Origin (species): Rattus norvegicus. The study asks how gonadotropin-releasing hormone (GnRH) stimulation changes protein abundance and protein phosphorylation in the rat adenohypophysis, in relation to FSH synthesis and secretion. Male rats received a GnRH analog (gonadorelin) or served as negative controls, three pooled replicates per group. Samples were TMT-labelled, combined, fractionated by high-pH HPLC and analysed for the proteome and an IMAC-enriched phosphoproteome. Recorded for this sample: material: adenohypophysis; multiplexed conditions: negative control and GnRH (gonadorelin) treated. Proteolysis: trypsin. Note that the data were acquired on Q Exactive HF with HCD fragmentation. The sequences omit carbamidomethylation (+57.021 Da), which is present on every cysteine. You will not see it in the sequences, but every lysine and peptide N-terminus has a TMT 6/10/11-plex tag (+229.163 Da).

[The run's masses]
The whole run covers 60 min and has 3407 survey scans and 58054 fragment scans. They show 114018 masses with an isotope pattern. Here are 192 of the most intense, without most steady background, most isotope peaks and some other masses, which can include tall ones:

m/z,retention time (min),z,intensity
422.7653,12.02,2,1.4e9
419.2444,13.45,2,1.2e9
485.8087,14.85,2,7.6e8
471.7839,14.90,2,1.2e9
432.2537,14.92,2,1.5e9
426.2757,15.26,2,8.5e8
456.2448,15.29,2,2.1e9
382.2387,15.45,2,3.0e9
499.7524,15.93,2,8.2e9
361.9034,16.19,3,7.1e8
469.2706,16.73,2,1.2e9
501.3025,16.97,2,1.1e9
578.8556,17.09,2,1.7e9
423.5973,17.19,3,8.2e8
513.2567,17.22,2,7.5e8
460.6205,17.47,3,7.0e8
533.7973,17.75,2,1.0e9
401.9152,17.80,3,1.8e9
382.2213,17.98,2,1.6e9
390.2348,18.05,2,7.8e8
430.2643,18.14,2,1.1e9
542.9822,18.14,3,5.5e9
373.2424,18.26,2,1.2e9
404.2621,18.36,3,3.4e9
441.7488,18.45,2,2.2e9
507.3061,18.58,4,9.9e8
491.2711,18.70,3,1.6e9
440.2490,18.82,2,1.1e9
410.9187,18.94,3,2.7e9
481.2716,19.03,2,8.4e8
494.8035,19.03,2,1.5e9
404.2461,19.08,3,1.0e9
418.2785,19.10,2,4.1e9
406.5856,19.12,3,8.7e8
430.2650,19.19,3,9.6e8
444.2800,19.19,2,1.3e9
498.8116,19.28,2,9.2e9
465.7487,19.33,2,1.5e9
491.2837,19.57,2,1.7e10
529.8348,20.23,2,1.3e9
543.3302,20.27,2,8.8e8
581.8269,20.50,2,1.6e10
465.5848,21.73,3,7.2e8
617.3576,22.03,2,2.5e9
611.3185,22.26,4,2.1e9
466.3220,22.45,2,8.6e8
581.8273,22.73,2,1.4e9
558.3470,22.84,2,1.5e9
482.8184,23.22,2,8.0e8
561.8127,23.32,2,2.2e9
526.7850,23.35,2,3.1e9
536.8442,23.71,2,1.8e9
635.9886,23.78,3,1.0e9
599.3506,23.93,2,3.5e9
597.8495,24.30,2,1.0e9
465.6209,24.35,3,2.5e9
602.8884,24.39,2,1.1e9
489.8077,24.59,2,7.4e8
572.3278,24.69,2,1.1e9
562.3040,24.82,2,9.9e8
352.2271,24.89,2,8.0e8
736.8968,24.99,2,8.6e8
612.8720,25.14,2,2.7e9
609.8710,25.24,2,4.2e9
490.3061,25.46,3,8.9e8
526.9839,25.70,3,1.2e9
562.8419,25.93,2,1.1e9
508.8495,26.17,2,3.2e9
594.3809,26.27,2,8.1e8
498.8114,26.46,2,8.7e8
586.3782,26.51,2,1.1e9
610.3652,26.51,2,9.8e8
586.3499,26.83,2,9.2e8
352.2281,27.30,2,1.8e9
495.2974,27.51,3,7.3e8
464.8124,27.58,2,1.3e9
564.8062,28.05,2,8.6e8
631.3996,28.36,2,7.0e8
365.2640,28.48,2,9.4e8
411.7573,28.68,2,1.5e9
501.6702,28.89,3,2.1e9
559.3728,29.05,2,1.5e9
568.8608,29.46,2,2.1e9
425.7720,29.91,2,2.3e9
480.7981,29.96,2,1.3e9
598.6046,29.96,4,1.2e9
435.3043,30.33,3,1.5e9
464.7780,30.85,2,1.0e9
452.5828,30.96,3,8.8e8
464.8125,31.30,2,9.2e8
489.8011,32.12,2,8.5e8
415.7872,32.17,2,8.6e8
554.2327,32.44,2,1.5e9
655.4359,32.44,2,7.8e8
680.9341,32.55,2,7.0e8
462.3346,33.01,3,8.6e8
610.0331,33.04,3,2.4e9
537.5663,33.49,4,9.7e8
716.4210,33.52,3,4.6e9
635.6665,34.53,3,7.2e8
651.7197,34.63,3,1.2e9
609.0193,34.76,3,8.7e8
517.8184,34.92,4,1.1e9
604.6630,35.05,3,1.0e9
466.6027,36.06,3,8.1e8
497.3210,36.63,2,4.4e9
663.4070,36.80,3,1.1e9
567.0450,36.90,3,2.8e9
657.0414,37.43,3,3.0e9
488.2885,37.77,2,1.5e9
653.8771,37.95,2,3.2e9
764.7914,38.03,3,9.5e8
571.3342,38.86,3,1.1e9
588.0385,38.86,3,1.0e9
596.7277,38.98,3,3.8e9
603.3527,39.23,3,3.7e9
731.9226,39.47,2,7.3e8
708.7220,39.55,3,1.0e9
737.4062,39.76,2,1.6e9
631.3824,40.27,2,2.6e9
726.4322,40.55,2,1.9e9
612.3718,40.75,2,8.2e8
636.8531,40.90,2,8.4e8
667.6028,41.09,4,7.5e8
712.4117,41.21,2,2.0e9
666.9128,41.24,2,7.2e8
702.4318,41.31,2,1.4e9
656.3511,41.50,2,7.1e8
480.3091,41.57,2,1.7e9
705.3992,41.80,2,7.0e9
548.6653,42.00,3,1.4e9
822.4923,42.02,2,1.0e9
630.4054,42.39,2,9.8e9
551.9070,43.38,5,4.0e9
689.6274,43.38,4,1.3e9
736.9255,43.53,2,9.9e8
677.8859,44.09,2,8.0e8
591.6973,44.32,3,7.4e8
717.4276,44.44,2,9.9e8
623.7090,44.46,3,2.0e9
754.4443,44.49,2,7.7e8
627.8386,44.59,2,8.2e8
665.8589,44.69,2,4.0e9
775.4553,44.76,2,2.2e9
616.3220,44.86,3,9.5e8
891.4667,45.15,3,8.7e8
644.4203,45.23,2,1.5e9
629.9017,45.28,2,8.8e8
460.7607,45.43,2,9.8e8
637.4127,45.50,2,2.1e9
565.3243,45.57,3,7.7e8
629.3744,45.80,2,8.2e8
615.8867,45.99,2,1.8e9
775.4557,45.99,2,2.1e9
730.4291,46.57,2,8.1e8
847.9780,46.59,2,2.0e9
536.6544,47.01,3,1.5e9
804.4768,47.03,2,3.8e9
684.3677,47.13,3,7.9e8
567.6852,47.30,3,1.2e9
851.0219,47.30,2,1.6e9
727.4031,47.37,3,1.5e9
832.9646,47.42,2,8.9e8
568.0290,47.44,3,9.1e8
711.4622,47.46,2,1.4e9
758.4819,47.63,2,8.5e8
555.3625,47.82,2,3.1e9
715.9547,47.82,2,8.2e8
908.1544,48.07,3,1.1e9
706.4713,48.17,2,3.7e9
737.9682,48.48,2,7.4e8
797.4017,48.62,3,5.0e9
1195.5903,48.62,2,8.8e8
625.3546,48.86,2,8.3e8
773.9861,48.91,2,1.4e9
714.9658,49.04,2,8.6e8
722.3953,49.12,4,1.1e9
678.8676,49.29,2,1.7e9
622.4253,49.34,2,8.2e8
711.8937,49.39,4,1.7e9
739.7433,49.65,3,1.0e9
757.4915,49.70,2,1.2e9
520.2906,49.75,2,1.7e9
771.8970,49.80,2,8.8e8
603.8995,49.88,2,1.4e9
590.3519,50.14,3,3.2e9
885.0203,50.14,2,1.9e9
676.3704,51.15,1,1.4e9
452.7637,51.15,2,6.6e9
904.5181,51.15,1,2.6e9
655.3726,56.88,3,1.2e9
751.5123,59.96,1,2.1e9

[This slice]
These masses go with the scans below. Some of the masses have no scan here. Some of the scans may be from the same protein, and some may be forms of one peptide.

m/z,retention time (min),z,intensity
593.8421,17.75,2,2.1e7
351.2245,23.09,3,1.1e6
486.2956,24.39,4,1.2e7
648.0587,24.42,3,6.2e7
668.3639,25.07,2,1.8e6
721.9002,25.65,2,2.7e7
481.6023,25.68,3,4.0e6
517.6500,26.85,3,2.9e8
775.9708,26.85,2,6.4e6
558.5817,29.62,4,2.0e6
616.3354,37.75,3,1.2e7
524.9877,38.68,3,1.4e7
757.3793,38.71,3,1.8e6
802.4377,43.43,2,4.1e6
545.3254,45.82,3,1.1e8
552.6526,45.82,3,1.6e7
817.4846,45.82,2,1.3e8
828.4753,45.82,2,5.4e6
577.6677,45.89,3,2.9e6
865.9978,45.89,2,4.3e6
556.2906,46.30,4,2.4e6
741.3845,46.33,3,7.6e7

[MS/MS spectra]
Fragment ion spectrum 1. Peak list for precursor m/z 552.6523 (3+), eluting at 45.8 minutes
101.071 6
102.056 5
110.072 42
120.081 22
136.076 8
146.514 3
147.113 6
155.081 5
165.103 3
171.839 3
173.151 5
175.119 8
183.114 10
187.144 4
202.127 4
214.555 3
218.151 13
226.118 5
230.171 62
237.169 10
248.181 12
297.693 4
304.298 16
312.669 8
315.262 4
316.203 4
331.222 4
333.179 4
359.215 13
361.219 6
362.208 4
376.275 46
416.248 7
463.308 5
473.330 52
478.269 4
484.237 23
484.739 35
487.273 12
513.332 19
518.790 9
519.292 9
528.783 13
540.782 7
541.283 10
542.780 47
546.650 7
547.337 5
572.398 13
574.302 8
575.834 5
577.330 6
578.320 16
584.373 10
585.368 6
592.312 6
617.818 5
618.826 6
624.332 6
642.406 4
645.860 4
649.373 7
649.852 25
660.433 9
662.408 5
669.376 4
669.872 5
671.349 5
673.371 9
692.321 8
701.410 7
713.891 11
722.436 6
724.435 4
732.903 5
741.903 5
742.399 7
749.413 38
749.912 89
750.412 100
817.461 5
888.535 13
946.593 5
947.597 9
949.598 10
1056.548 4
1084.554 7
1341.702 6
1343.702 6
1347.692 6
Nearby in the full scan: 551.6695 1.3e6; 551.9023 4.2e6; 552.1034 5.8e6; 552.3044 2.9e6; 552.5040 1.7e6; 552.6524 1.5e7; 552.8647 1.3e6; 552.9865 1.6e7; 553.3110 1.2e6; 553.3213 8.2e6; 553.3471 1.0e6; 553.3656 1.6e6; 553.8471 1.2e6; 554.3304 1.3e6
Top candidate: EQSVLFEVPK + a sodium ion in place of a proton (+21.982 Da) (site open) (0.90)
Fragment matches:
101.071,imm. Q
102.056,imm. E
120.081,imm. F
230.171,tag ion
237.169,y2^2
331.222,a1
359.215,b1
362.208,y4^2
376.275,y1
473.330,y2
487.273,b2
546.650,parent-H2O^3
572.398,y3
574.302,b3
649.373,y9^2
673.371,b4
1084.554,b7

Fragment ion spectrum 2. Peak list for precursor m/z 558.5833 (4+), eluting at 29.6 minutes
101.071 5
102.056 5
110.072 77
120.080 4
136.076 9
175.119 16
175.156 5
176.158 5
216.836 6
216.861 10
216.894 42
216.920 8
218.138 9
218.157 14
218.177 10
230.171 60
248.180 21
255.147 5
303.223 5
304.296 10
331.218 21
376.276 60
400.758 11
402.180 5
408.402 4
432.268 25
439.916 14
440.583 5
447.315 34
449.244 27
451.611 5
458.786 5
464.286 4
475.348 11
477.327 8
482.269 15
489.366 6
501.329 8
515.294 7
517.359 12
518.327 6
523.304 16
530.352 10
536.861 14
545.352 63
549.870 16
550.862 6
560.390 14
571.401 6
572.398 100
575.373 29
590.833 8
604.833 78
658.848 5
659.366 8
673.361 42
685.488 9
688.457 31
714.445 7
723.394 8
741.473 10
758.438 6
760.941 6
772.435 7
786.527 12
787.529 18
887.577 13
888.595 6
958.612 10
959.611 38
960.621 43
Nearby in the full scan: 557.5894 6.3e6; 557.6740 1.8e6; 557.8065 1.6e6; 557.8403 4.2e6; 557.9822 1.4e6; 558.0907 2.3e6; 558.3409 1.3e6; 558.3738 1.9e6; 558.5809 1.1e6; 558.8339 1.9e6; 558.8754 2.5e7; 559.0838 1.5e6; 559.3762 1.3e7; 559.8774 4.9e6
Top candidate: EAKEEYHVVIQAK (0.99)
Fragment matches:
101.071,imm. Q
102.056,imm. E
110.072,imm. H
136.076,imm. Y
230.171,tag ion
331.218,a1
376.276,y1
447.315,y2
449.244,b7^3
458.786,b4^2
482.269,b8^3
515.294,b9^3
523.304,b5^2
575.373,y3
604.833,b6^2
673.361,b7^2
688.457,y4
772.435,b9^2
787.529,y5

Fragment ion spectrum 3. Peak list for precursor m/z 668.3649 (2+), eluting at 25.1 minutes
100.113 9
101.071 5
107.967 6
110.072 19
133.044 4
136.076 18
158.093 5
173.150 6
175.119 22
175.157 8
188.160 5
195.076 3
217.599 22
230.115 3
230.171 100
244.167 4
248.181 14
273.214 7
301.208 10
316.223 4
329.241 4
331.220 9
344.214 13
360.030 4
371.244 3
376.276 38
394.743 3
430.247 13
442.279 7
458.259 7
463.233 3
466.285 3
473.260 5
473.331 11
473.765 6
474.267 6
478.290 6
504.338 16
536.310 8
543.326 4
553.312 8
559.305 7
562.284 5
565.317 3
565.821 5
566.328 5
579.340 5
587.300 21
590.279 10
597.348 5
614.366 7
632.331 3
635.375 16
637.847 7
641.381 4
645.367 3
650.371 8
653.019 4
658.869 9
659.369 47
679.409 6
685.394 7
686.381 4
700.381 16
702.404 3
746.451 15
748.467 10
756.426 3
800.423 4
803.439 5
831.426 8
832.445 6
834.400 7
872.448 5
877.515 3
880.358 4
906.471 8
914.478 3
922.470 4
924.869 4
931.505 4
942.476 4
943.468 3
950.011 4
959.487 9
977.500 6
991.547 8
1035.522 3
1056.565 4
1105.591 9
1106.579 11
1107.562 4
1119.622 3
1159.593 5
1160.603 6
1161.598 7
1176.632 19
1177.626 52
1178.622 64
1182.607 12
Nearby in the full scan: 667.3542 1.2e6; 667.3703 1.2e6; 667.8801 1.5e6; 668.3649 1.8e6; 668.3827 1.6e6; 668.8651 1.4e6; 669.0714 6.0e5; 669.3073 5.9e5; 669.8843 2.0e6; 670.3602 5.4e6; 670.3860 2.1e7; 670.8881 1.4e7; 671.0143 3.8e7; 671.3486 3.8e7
Top candidate: AECPLCK (0.55); alternatively anything else (0.45)
Fragment matches:
133.044,imm. C(cam)
230.171,tag ion
273.214,a1
301.208,b1
376.276,y1
430.247,b2
536.310,y2
562.284,a3
590.279,b3
659.369,parent-H2O^2
746.451,y4
800.423,b5
906.471,y5
1035.522,y6
Likely co-fragmented peptide: NNELMQK (2+), giving b2 458.259, y2 504.338, b3 587.300, y3 635.375, b4 700.381, y4 748.467, b5 831.426, b6 959.487, y6 991.547

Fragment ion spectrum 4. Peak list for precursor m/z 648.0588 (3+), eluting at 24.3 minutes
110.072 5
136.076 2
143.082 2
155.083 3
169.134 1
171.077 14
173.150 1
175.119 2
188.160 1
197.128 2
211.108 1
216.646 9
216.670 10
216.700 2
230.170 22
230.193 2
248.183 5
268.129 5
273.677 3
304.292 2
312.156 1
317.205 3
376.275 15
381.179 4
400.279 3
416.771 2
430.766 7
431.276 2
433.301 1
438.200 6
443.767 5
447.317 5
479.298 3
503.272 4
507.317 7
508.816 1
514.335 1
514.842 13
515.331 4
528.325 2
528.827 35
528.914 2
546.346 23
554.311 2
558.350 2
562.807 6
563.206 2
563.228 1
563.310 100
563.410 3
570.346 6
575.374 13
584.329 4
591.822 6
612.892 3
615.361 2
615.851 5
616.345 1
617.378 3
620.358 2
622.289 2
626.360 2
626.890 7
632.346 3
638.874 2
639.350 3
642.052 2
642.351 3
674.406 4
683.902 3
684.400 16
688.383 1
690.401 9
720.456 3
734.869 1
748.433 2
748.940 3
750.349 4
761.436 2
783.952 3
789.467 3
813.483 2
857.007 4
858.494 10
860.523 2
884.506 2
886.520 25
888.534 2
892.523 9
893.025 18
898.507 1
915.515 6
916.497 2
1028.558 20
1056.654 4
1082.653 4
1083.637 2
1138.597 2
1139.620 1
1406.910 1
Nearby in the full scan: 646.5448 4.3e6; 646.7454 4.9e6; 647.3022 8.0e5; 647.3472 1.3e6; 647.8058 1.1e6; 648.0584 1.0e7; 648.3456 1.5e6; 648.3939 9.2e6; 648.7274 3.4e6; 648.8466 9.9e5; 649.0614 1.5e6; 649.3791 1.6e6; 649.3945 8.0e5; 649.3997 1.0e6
Top candidate: SGEKPVPVDQAK (0.99)
Fragment matches:
230.170,tag ion
312.156,PVD internal
317.205,b1
376.275,y1
430.766,b4^2
443.767,y6^2
447.317,y2
479.298,b5^2
503.272,b3
528.827,b6^2
558.350,y3-NH3
575.374,y3
626.890,b8^2
642.052,parent-H2O^3
684.400,b9^2
690.401,y4
720.456,y9^2
748.433,b10^2
748.940,b10^2 iso1
783.952,b11^2
789.467,y5
813.483,y11^2
860.523,b4
886.520,y6
1056.654,b6
1082.653,y8

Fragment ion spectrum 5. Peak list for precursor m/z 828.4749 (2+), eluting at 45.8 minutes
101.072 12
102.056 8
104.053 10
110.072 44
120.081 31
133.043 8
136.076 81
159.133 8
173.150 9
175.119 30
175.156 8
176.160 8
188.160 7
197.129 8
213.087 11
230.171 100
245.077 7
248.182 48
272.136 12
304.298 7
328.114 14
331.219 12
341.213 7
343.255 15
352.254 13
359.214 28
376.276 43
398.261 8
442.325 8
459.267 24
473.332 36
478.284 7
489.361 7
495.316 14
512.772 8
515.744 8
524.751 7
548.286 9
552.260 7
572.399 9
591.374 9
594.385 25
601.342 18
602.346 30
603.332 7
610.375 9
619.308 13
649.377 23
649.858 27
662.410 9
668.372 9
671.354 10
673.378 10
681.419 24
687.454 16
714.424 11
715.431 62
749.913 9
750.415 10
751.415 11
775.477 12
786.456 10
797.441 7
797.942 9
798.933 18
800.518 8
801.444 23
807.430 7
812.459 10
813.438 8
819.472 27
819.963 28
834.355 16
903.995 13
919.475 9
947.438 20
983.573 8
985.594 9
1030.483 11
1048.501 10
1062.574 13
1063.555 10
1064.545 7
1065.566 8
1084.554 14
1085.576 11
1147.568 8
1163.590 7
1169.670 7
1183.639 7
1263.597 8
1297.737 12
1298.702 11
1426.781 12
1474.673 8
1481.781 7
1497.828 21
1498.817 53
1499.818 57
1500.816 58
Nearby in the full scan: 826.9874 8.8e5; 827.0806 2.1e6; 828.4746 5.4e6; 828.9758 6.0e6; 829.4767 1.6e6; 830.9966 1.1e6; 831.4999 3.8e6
The same neutral mass as scan 1, in a different charge state and at about the same time. Shared peaks include scan 1's b1, b4, b7, y1, y2, y3 and y9^2.
Top candidate: EQSVLFEVPK plus a sodium ion in place of a proton (+21.982 Da), site not determined (0.90)
Fragment matches:
101.072,imm. Q
102.056,imm. E
120.081,imm. F
230.171,tag ion
331.219,a1
359.214,b1
376.276,y1
473.332,y2
572.399,y3
649.377,y9^2
673.378,b4
786.456,b5
819.472,parent-H2O^2
819.963,parent-NH3^2
983.573,y6
1084.554,b7
1169.670,y8
1183.639,b8
1297.737,y9

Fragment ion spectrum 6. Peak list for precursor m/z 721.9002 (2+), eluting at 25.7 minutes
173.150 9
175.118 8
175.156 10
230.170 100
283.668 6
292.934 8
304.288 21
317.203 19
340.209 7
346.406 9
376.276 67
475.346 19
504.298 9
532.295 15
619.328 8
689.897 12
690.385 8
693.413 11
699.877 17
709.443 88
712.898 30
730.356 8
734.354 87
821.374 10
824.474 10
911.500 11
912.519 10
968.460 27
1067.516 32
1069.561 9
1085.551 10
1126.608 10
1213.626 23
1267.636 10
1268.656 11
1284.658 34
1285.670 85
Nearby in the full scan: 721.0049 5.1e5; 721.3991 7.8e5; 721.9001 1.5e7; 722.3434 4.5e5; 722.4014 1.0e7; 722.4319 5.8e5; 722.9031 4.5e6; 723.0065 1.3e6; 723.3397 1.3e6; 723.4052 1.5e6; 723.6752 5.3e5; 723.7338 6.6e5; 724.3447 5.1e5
Top candidate: SGGTSDSFVK (0.99)
Fragment matches:
230.170,tag ion
317.203,b1
376.276,y1
475.346,y2
504.298,a4
532.295,b4
619.328,b5
709.443,y4
712.898,parent-H2O^2
734.354,b6
821.374,b7
824.474,y5
911.500,y6
968.460,b8
1067.516,b9
1069.561,y8
1126.608,y9

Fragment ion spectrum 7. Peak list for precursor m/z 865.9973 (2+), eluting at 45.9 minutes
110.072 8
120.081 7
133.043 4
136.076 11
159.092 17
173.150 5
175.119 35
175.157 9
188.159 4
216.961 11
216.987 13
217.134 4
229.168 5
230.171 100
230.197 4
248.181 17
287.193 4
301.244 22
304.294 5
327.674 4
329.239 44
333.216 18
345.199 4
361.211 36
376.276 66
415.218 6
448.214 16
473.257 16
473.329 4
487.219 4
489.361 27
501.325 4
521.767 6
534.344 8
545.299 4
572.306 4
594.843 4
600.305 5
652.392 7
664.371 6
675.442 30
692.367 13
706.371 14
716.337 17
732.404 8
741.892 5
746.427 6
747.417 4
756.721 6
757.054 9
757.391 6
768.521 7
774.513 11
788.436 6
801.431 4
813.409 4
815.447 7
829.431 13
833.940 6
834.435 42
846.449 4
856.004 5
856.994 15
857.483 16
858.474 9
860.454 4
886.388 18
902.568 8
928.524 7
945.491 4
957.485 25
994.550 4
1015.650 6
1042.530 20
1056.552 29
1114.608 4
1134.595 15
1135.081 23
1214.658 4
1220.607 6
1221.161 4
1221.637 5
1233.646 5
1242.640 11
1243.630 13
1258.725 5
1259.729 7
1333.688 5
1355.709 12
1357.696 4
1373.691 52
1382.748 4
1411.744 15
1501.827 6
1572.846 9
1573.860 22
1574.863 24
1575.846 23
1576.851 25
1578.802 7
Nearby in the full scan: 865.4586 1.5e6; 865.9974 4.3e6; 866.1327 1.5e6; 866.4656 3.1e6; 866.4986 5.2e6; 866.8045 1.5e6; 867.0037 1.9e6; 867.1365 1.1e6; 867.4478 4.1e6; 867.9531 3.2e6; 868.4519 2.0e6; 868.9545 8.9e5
Top candidate: GGEGGELQVWIK (0.99)
Fragment matches:
159.092,imm. W
230.171,tag ion
287.193,b1
376.276,y1
473.257,b3
489.361,y2
675.442,y3
716.337,b6
774.513,y4
801.431,a7
829.431,b7
856.994,parent-H2O^2
857.483,parent-NH3^2
902.568,y5
957.485,b8
1015.650,y6
1056.552,b9
1242.640,b10
1258.725,y9
1259.729,y9 iso1
1355.709,b11
Likely co-fragmented peptide: VPPEYLWAPAKPPEDASDR (3+), giving y1 175.119, y4 448.214, b4 652.392, b5 815.447, y8 886.388, b7 1114.608, y11 1411.744

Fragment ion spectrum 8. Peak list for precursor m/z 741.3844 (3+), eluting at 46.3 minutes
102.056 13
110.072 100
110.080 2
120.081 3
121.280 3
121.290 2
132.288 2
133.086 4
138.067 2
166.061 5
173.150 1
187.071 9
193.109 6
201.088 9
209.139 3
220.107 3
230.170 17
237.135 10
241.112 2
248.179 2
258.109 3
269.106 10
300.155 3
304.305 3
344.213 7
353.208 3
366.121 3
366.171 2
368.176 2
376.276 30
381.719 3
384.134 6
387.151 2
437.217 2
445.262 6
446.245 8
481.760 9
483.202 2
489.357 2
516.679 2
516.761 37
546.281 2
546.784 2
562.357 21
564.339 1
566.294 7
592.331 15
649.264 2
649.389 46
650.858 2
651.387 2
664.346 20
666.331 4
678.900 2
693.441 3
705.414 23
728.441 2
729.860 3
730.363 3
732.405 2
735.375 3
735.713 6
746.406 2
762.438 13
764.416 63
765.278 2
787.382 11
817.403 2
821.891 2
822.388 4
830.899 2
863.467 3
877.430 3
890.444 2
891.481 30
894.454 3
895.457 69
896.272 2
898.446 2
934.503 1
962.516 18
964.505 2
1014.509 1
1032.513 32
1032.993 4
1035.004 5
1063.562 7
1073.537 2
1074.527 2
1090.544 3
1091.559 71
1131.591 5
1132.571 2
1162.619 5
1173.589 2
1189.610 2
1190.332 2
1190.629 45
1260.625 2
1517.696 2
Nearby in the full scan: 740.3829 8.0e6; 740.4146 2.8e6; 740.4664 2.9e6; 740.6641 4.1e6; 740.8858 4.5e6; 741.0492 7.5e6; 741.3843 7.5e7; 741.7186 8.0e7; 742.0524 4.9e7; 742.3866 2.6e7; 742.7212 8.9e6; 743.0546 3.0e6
Top candidate: NTFLGEAEVHMDSWK (0.99)
Fragment matches:
102.056,imm. E
110.072,imm. H
120.081,imm. F
187.071,GE internal
201.088,EA internal
209.139,VH-CO internal
230.170,tag ion
237.135,VH internal
241.112,HM-CO internal
258.109,GEA internal
269.106,HM internal
300.155,LGE internal
344.213,b1
368.176,VHM internal
376.276,y1
384.134,HMD internal
387.151,GEAE internal
437.217,AEVH internal
445.262,b2
483.202,VHMD internal
516.761,y6^2
562.357,y2
564.339,a3
566.294,y7^2
592.331,b3
649.389,y3
664.346,b10^2
666.331,y9^2
705.414,b4
729.860,b11^2
730.363,b11^2 iso1
735.375,parent-H2O^3
735.713,parent-NH3^3
746.406,y4-H2O
762.438,b5
764.416,y4
787.382,b12^2
821.891,b13-H2O^2
822.388,b13-NH3^2
830.899,b13^2
891.481,b6
895.457,y5
962.516,b7
1014.509,y6-H2O
1032.513,y6
1063.562,a8
1074.527,b8-NH3
1091.559,b8
1131.591,y7
1190.629,b9
1260.625,y8

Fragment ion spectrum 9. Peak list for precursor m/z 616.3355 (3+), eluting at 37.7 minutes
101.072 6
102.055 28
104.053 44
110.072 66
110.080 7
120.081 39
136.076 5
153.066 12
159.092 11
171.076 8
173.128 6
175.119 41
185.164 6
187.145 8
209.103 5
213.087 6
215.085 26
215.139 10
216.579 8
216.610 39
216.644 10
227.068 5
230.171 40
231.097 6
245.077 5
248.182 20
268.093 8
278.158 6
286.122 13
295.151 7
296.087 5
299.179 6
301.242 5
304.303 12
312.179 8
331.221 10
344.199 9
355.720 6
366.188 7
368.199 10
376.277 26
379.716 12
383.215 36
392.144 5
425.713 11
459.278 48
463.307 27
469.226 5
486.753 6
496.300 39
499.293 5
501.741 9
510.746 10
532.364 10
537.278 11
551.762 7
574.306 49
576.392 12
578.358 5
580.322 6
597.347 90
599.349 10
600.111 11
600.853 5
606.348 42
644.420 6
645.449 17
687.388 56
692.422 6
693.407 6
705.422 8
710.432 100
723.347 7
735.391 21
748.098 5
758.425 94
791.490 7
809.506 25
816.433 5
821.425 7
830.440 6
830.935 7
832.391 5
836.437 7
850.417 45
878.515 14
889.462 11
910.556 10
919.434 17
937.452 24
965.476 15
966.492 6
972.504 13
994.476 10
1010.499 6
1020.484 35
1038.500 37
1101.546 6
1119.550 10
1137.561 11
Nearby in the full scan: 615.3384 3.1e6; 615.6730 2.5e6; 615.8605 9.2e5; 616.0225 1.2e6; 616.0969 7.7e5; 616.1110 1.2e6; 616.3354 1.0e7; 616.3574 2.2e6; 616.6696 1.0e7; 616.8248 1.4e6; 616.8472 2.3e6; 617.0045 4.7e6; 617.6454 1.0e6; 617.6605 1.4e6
Top candidate: TQFEDSTVLTIAHR (0.99)
Fragment matches:
101.072,imm. Q
102.055,imm. E
110.072,imm. H
120.081,imm. F
175.119,y1
187.145,LT-CO internal
209.103,AH internal
215.139,LT internal
227.068,ED-H2O internal
230.171,tag ion
245.077,ED internal
295.151,y2-NH3
299.179,y5^2
312.179,y2
331.221,b1
355.720,y6^2
366.188,y3-NH3
383.215,y3
392.144,FED internal
459.278,b2
496.300,y4
499.293,y9^2
578.358,a3
580.322,y5-NH3
597.347,y5
606.348,b3
692.422,y6-H2O
693.407,y6-NH3
710.432,y6
735.391,b4
791.490,y7-H2O
809.506,y7
850.417,b5
910.556,y8
919.434,b6-H2O
937.452,b6
1010.499,a7
1020.484,b7-H2O
1038.500,b7
1119.550,b8-H2O
1137.561,b8

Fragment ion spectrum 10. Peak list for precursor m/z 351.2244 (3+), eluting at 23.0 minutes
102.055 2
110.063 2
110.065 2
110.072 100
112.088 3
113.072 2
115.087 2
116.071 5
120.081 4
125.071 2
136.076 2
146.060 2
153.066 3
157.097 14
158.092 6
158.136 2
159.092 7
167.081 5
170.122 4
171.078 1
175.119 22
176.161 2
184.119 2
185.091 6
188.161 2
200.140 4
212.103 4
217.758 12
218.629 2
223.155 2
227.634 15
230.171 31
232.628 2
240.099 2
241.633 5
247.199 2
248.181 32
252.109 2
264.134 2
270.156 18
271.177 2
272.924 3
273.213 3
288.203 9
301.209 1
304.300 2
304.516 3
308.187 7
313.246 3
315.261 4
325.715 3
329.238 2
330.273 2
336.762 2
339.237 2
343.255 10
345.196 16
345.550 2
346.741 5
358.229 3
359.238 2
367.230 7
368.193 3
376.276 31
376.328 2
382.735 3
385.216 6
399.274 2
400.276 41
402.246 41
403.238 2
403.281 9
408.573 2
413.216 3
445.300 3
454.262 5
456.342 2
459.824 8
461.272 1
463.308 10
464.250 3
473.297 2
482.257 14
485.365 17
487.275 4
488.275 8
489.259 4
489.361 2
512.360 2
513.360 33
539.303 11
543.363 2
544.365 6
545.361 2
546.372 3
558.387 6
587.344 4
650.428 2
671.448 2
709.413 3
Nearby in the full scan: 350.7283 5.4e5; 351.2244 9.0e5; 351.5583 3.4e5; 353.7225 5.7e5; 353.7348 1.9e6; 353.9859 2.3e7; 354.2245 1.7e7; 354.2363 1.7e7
Top candidate: IGLHNLR (0.99)
Fragment matches:
110.072,imm. H
112.088,imm. R-NH3
158.092,y1-NH3
175.119,y1
230.171,tag ion
252.109,HN internal
270.156,y4^2
271.177,y2-NH3
288.203,y2
315.261,a1
325.715,b4^2
343.255,b1
345.550,parent-NH3^3
382.735,b5^2
385.216,y3-NH3
400.276,b2
402.246,y3
485.365,a3
513.360,b3
539.303,y4
709.413,y6

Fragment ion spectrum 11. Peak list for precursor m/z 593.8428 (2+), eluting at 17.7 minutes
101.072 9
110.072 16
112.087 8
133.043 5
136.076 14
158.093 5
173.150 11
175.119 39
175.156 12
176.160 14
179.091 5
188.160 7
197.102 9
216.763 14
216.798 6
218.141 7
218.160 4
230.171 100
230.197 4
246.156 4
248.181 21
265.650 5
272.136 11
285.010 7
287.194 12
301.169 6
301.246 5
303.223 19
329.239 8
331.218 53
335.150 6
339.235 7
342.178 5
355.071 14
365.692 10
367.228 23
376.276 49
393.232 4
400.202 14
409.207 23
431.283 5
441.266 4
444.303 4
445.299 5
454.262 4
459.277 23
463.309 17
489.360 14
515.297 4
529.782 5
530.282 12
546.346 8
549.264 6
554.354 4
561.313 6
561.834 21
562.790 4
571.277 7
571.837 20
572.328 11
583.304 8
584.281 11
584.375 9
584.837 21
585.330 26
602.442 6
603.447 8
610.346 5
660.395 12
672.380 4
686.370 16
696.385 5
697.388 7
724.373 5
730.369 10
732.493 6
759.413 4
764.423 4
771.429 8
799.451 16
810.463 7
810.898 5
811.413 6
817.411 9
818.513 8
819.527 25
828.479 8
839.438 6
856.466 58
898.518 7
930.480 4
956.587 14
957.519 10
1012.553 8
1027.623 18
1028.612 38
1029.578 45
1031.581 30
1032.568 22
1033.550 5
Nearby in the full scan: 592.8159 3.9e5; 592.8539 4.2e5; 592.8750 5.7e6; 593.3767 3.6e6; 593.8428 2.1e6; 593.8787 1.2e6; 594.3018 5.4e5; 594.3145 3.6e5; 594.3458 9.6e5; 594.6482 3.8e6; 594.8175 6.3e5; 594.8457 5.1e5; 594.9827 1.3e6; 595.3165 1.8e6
Top candidate: TPSGNLVNR (0.99)
Fragment matches:
112.087,imm. R-NH3
158.093,y1-NH3
175.119,y1
230.171,tag ion
272.136,y2-NH3
303.223,a1
331.218,b1
515.297,b3
572.328,b4
584.837,parent-H2O^2
585.330,parent-NH3^2
672.380,y6
686.370,b5
759.413,y7
799.451,b6
839.438,y8-NH3
856.466,y8
898.518,b7
1012.553,b8

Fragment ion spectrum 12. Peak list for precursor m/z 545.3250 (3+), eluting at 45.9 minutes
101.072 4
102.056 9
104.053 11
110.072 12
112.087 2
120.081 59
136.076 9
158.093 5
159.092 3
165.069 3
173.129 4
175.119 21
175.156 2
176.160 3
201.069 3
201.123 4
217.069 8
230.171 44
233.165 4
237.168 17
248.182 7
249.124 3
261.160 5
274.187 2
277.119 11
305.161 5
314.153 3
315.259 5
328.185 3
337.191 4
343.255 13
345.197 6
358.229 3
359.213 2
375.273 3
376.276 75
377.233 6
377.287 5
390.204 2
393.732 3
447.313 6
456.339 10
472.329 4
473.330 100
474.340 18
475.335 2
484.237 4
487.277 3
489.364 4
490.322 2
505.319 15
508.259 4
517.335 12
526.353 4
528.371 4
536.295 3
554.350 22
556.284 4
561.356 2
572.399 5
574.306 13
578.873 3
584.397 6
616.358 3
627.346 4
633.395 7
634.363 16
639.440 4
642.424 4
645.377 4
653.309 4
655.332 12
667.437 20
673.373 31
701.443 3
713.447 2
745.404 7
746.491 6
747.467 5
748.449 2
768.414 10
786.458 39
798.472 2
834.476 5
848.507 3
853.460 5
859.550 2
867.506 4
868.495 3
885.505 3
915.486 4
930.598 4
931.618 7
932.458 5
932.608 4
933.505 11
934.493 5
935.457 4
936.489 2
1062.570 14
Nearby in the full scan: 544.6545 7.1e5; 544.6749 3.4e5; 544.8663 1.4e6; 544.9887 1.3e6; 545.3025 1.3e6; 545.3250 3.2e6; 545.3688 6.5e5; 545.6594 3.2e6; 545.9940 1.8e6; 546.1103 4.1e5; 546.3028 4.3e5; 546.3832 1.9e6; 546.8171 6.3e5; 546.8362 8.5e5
Against scan 1, this peptide measures about 21.98 Da lighter. Recurring here: that scan's b1, b2, b3, b4, y1, y2, y2^2 and y3. Moved by the same mass: scan 1's b7 to 1062.570.
Top candidate: EQSVLFEVPK (0.99)
Fragment matches:
101.072,imm. Q
102.056,imm. E
120.081,imm. F
230.171,tag ion
233.165,LF-CO internal
237.168,y2^2
249.124,FE-CO internal
261.160,LF internal
277.119,FE internal
359.213,b1
376.276,y1
390.204,LFE internal
473.330,y2
487.277,b2
572.399,y3
574.306,b3
645.377,a4
673.373,b4
701.443,y4
786.458,b5
848.507,y5
1062.570,b7

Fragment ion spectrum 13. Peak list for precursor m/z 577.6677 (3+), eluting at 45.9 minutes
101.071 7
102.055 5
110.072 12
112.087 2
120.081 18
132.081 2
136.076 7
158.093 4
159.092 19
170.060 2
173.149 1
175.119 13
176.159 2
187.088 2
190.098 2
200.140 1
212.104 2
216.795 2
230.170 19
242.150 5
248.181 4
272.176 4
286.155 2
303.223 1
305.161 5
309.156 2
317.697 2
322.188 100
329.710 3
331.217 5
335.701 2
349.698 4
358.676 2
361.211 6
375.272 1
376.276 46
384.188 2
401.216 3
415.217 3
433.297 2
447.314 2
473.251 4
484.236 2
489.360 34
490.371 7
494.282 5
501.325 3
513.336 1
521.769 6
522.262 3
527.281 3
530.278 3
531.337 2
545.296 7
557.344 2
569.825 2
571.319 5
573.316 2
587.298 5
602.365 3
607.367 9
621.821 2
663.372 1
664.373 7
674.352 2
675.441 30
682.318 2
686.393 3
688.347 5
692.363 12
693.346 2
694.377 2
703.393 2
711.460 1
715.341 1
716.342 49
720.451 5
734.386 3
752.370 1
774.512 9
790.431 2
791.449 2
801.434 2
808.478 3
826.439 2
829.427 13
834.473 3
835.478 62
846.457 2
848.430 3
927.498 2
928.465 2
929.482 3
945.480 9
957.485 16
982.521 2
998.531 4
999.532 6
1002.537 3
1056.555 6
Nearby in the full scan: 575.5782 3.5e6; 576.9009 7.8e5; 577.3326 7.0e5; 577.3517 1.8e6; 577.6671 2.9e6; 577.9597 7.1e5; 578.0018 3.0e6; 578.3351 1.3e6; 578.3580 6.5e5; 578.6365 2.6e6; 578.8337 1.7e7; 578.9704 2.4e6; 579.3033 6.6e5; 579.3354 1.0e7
Same neutral mass as scan 7, at another charge and at about the same time. Recurring here: that scan's b6, b7, b8, b9, y1, y2, y3 and y4.
Top candidate: GGEGGELQVWIK (0.99)
Fragment matches:
101.071,imm. Q
102.055,imm. E
159.092,imm. W
230.170,tag ion
329.710,y3-NH3^2
376.276,y1
473.251,b3
489.360,y2
530.278,b4
587.298,b5
675.441,y3
688.347,a6
716.342,b6
774.512,y4
801.434,a7
829.427,b7
957.485,b8
1056.555,b9

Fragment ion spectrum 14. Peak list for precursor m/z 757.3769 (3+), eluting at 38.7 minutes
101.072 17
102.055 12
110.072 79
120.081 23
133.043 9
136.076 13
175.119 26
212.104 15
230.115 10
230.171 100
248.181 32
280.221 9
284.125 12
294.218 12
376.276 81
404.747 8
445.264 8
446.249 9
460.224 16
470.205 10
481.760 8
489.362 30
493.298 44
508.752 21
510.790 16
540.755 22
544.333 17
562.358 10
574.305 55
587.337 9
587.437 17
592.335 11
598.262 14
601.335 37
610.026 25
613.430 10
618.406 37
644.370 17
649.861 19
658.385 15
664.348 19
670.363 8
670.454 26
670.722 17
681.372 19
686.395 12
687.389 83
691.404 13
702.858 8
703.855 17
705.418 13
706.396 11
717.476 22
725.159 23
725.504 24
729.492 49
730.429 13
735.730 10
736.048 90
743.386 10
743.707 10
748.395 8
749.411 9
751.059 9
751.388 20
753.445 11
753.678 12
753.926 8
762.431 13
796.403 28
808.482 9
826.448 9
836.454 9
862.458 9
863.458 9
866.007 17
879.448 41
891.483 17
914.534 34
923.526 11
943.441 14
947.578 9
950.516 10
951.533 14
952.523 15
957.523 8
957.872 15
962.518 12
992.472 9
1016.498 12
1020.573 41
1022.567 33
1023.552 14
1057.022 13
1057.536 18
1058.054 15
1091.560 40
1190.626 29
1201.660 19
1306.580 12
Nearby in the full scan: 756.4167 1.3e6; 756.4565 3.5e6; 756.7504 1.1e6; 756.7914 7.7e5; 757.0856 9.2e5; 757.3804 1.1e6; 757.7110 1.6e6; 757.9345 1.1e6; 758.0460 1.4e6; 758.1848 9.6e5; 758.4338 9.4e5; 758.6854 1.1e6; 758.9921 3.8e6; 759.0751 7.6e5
Against scan 8, the neutral mass is about 47.98 Da heavier. Recurring here: scan 8's b4, b5, b6, b7, b8, b9, b10^2 and y1. Shifted by that mass, divided by the ion's charge: scan 8's y5 to 943.441, y6^2 to 540.755.
Top candidate: NTFLGEAEVHM(ox)DSW(diox)K (0.60); alternatively anything else (0.40)
Fragment matches:
102.055,imm. E
110.072,imm. H
120.081,imm. F
230.171,tag ion
376.276,y1
445.264,b2
508.752,y6-CH4SO^2
540.755,y6^2
592.335,b3
664.348,b10^2
681.372,y3
705.418,b4
736.048,parent-CH4SO^3
751.388,parent-H2O^3
762.431,b5
796.403,y4
879.448,y5-CH4SO
891.483,b6
943.441,y5
962.518,b7
1016.498,y6-CH4SO
1091.560,b8
1190.626,b9

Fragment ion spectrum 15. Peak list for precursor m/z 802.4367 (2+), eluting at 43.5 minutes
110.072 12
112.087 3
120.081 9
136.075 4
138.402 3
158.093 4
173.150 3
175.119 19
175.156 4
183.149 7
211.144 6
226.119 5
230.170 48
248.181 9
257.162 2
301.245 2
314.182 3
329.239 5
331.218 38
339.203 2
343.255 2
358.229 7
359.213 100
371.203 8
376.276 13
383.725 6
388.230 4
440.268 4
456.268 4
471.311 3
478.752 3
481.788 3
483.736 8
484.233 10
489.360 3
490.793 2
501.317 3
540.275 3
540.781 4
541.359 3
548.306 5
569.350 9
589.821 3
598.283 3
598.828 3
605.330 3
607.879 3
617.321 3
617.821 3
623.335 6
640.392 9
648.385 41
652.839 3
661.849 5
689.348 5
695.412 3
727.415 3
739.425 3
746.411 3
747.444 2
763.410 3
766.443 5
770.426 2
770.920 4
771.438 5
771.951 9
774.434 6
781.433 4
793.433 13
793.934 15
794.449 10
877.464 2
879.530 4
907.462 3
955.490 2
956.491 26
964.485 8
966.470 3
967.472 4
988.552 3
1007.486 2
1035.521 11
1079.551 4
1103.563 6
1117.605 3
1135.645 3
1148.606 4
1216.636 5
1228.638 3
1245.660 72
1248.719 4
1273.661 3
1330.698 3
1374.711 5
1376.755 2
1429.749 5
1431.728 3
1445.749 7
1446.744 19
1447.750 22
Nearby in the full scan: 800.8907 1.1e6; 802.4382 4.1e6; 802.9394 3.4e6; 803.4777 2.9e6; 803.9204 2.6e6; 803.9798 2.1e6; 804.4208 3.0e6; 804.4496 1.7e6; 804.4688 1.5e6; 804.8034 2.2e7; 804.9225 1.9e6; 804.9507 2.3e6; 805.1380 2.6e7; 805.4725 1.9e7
Top candidate: EPLASNDFLGGVR (0.99)
Fragment matches:
112.087,imm. R-NH3
120.081,imm. F
158.093,y1-NH3
175.119,y1
183.149,PL-CO internal
211.144,PL internal
230.170,tag ion
257.162,y2-NH3
314.182,y3-NH3
331.218,a1
359.213,b1
371.203,y4-NH3
388.230,y4
456.268,b2
501.317,y5
541.359,a3
569.350,b3
598.283,PLASND internal
623.335,y12^2
640.392,b4
648.385,y6
727.415,b5
763.410,y7
793.433,parent-H2O^2
793.934,parent-NH3^2
877.464,y8
956.491,b7
964.485,y9
1035.521,y10
1103.563,b8
1148.606,y11
1216.636,b9
1228.638,y12-NH3
1245.660,y12
1273.661,b10
1330.698,b11
1429.749,b12

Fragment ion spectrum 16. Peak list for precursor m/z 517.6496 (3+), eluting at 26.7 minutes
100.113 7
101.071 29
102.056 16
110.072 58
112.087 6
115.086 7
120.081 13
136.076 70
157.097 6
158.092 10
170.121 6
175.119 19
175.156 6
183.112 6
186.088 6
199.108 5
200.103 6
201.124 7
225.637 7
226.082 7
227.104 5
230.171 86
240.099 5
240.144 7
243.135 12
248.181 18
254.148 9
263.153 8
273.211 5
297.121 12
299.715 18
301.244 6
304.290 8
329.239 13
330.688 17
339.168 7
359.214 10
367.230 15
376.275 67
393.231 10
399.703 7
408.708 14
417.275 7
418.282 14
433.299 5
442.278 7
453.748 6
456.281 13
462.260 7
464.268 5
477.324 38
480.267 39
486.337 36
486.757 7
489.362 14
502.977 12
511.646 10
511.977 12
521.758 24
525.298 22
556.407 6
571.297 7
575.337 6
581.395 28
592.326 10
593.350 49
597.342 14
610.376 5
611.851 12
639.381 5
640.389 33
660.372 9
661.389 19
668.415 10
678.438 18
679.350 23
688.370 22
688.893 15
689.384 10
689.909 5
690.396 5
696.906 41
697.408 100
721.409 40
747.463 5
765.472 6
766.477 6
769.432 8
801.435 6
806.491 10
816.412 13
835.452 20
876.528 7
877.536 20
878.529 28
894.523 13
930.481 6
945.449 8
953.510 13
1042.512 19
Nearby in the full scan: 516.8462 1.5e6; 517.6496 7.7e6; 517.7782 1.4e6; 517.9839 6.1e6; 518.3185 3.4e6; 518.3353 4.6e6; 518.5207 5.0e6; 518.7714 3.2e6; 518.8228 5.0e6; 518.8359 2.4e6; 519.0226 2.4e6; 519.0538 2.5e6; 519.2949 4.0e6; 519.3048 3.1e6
Top candidate: VLRPSEYTK (0.99)
Fragment matches:
102.056,imm. E
112.087,imm. R-NH3
136.076,imm. Y
230.171,tag ion
299.715,b3^2
301.244,a1
329.239,b1
376.275,y1
456.281,b6^2
477.324,y2
511.646,parent-H2O^3
511.977,parent-NH3^3
581.395,b3-NH3
611.851,y8^2
640.389,y3
678.438,b4-NH3
765.472,b5-NH3
769.432,y4
894.523,b6-NH3
953.510,y6

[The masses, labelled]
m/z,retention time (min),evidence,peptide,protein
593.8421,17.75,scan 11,TPSGNLVNR,Abcc1
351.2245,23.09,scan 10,IGLHNLR,Abcc1
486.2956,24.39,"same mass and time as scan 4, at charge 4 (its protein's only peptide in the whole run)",SGEKPVPVDQAK,Med6 (rests on one peptide)
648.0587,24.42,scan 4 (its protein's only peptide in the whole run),SGEKPVPVDQAK,Med6 (rests on one peptide)
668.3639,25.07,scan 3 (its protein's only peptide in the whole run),AECPLCK (uncertain),"Topors, if the peptide is right (rests on one peptide)"
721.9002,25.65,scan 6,SGGTSDSFVK,Sytl4
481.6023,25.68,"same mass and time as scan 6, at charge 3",SGGTSDSFVK,Sytl4
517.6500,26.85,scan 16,VLRPSEYTK,Sytl4
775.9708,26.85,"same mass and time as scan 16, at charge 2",VLRPSEYTK,Sytl4
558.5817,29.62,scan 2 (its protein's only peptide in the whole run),EAKEEYHVVIQAK,Cdh11 (rests on one peptide)
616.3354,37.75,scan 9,TQFEDSTVLTIAHR,Abcc1
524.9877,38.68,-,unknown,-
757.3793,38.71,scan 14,NTFLGEAEVHM(ox)DSW(diox)K (uncertain),"Sytl4, if the peptide is right"
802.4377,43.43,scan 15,EPLASNDFLGGVR,Sytl4
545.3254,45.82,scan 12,EQSVLFEVPK,Sytl4
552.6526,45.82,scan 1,"EQSVLFEVPK plus a sodium ion in place of a proton (+21.982 Da), site not determined",Sytl4
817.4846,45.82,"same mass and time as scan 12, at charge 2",EQSVLFEVPK,Sytl4
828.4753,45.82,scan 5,"EQSVLFEVPK plus a sodium ion in place of a proton (+21.982 Da), site not determined",Sytl4
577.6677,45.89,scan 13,GGEGGELQVWIK,Sytl4
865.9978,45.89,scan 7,GGEGGELQVWIK,Sytl4
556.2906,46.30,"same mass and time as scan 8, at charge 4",NTFLGEAEVHMDSWK,Sytl4
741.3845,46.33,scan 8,NTFLGEAEVHMDSWK,Sytl4

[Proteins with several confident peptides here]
- Scans 1, 5, 6, 7, 8, 12, 13, 15 and 16: 6 peptides of Synaptotagmin-like protein 4 (Sytl4, Q8VHQ7). These scans cover residues 178-187, 265-273, 456-470, 523-534, 544-553 and 606-618 of its 672 residues. Scan 14 may belong here too.
- Scans 9, 10 and 11: 3 peptides of Multidrug resistance-associated protein 1 (Abcc1, Q8CG09). These scans cover residues 1068-1076, 1362-1368 and 1475-1488 of its 1532 residues.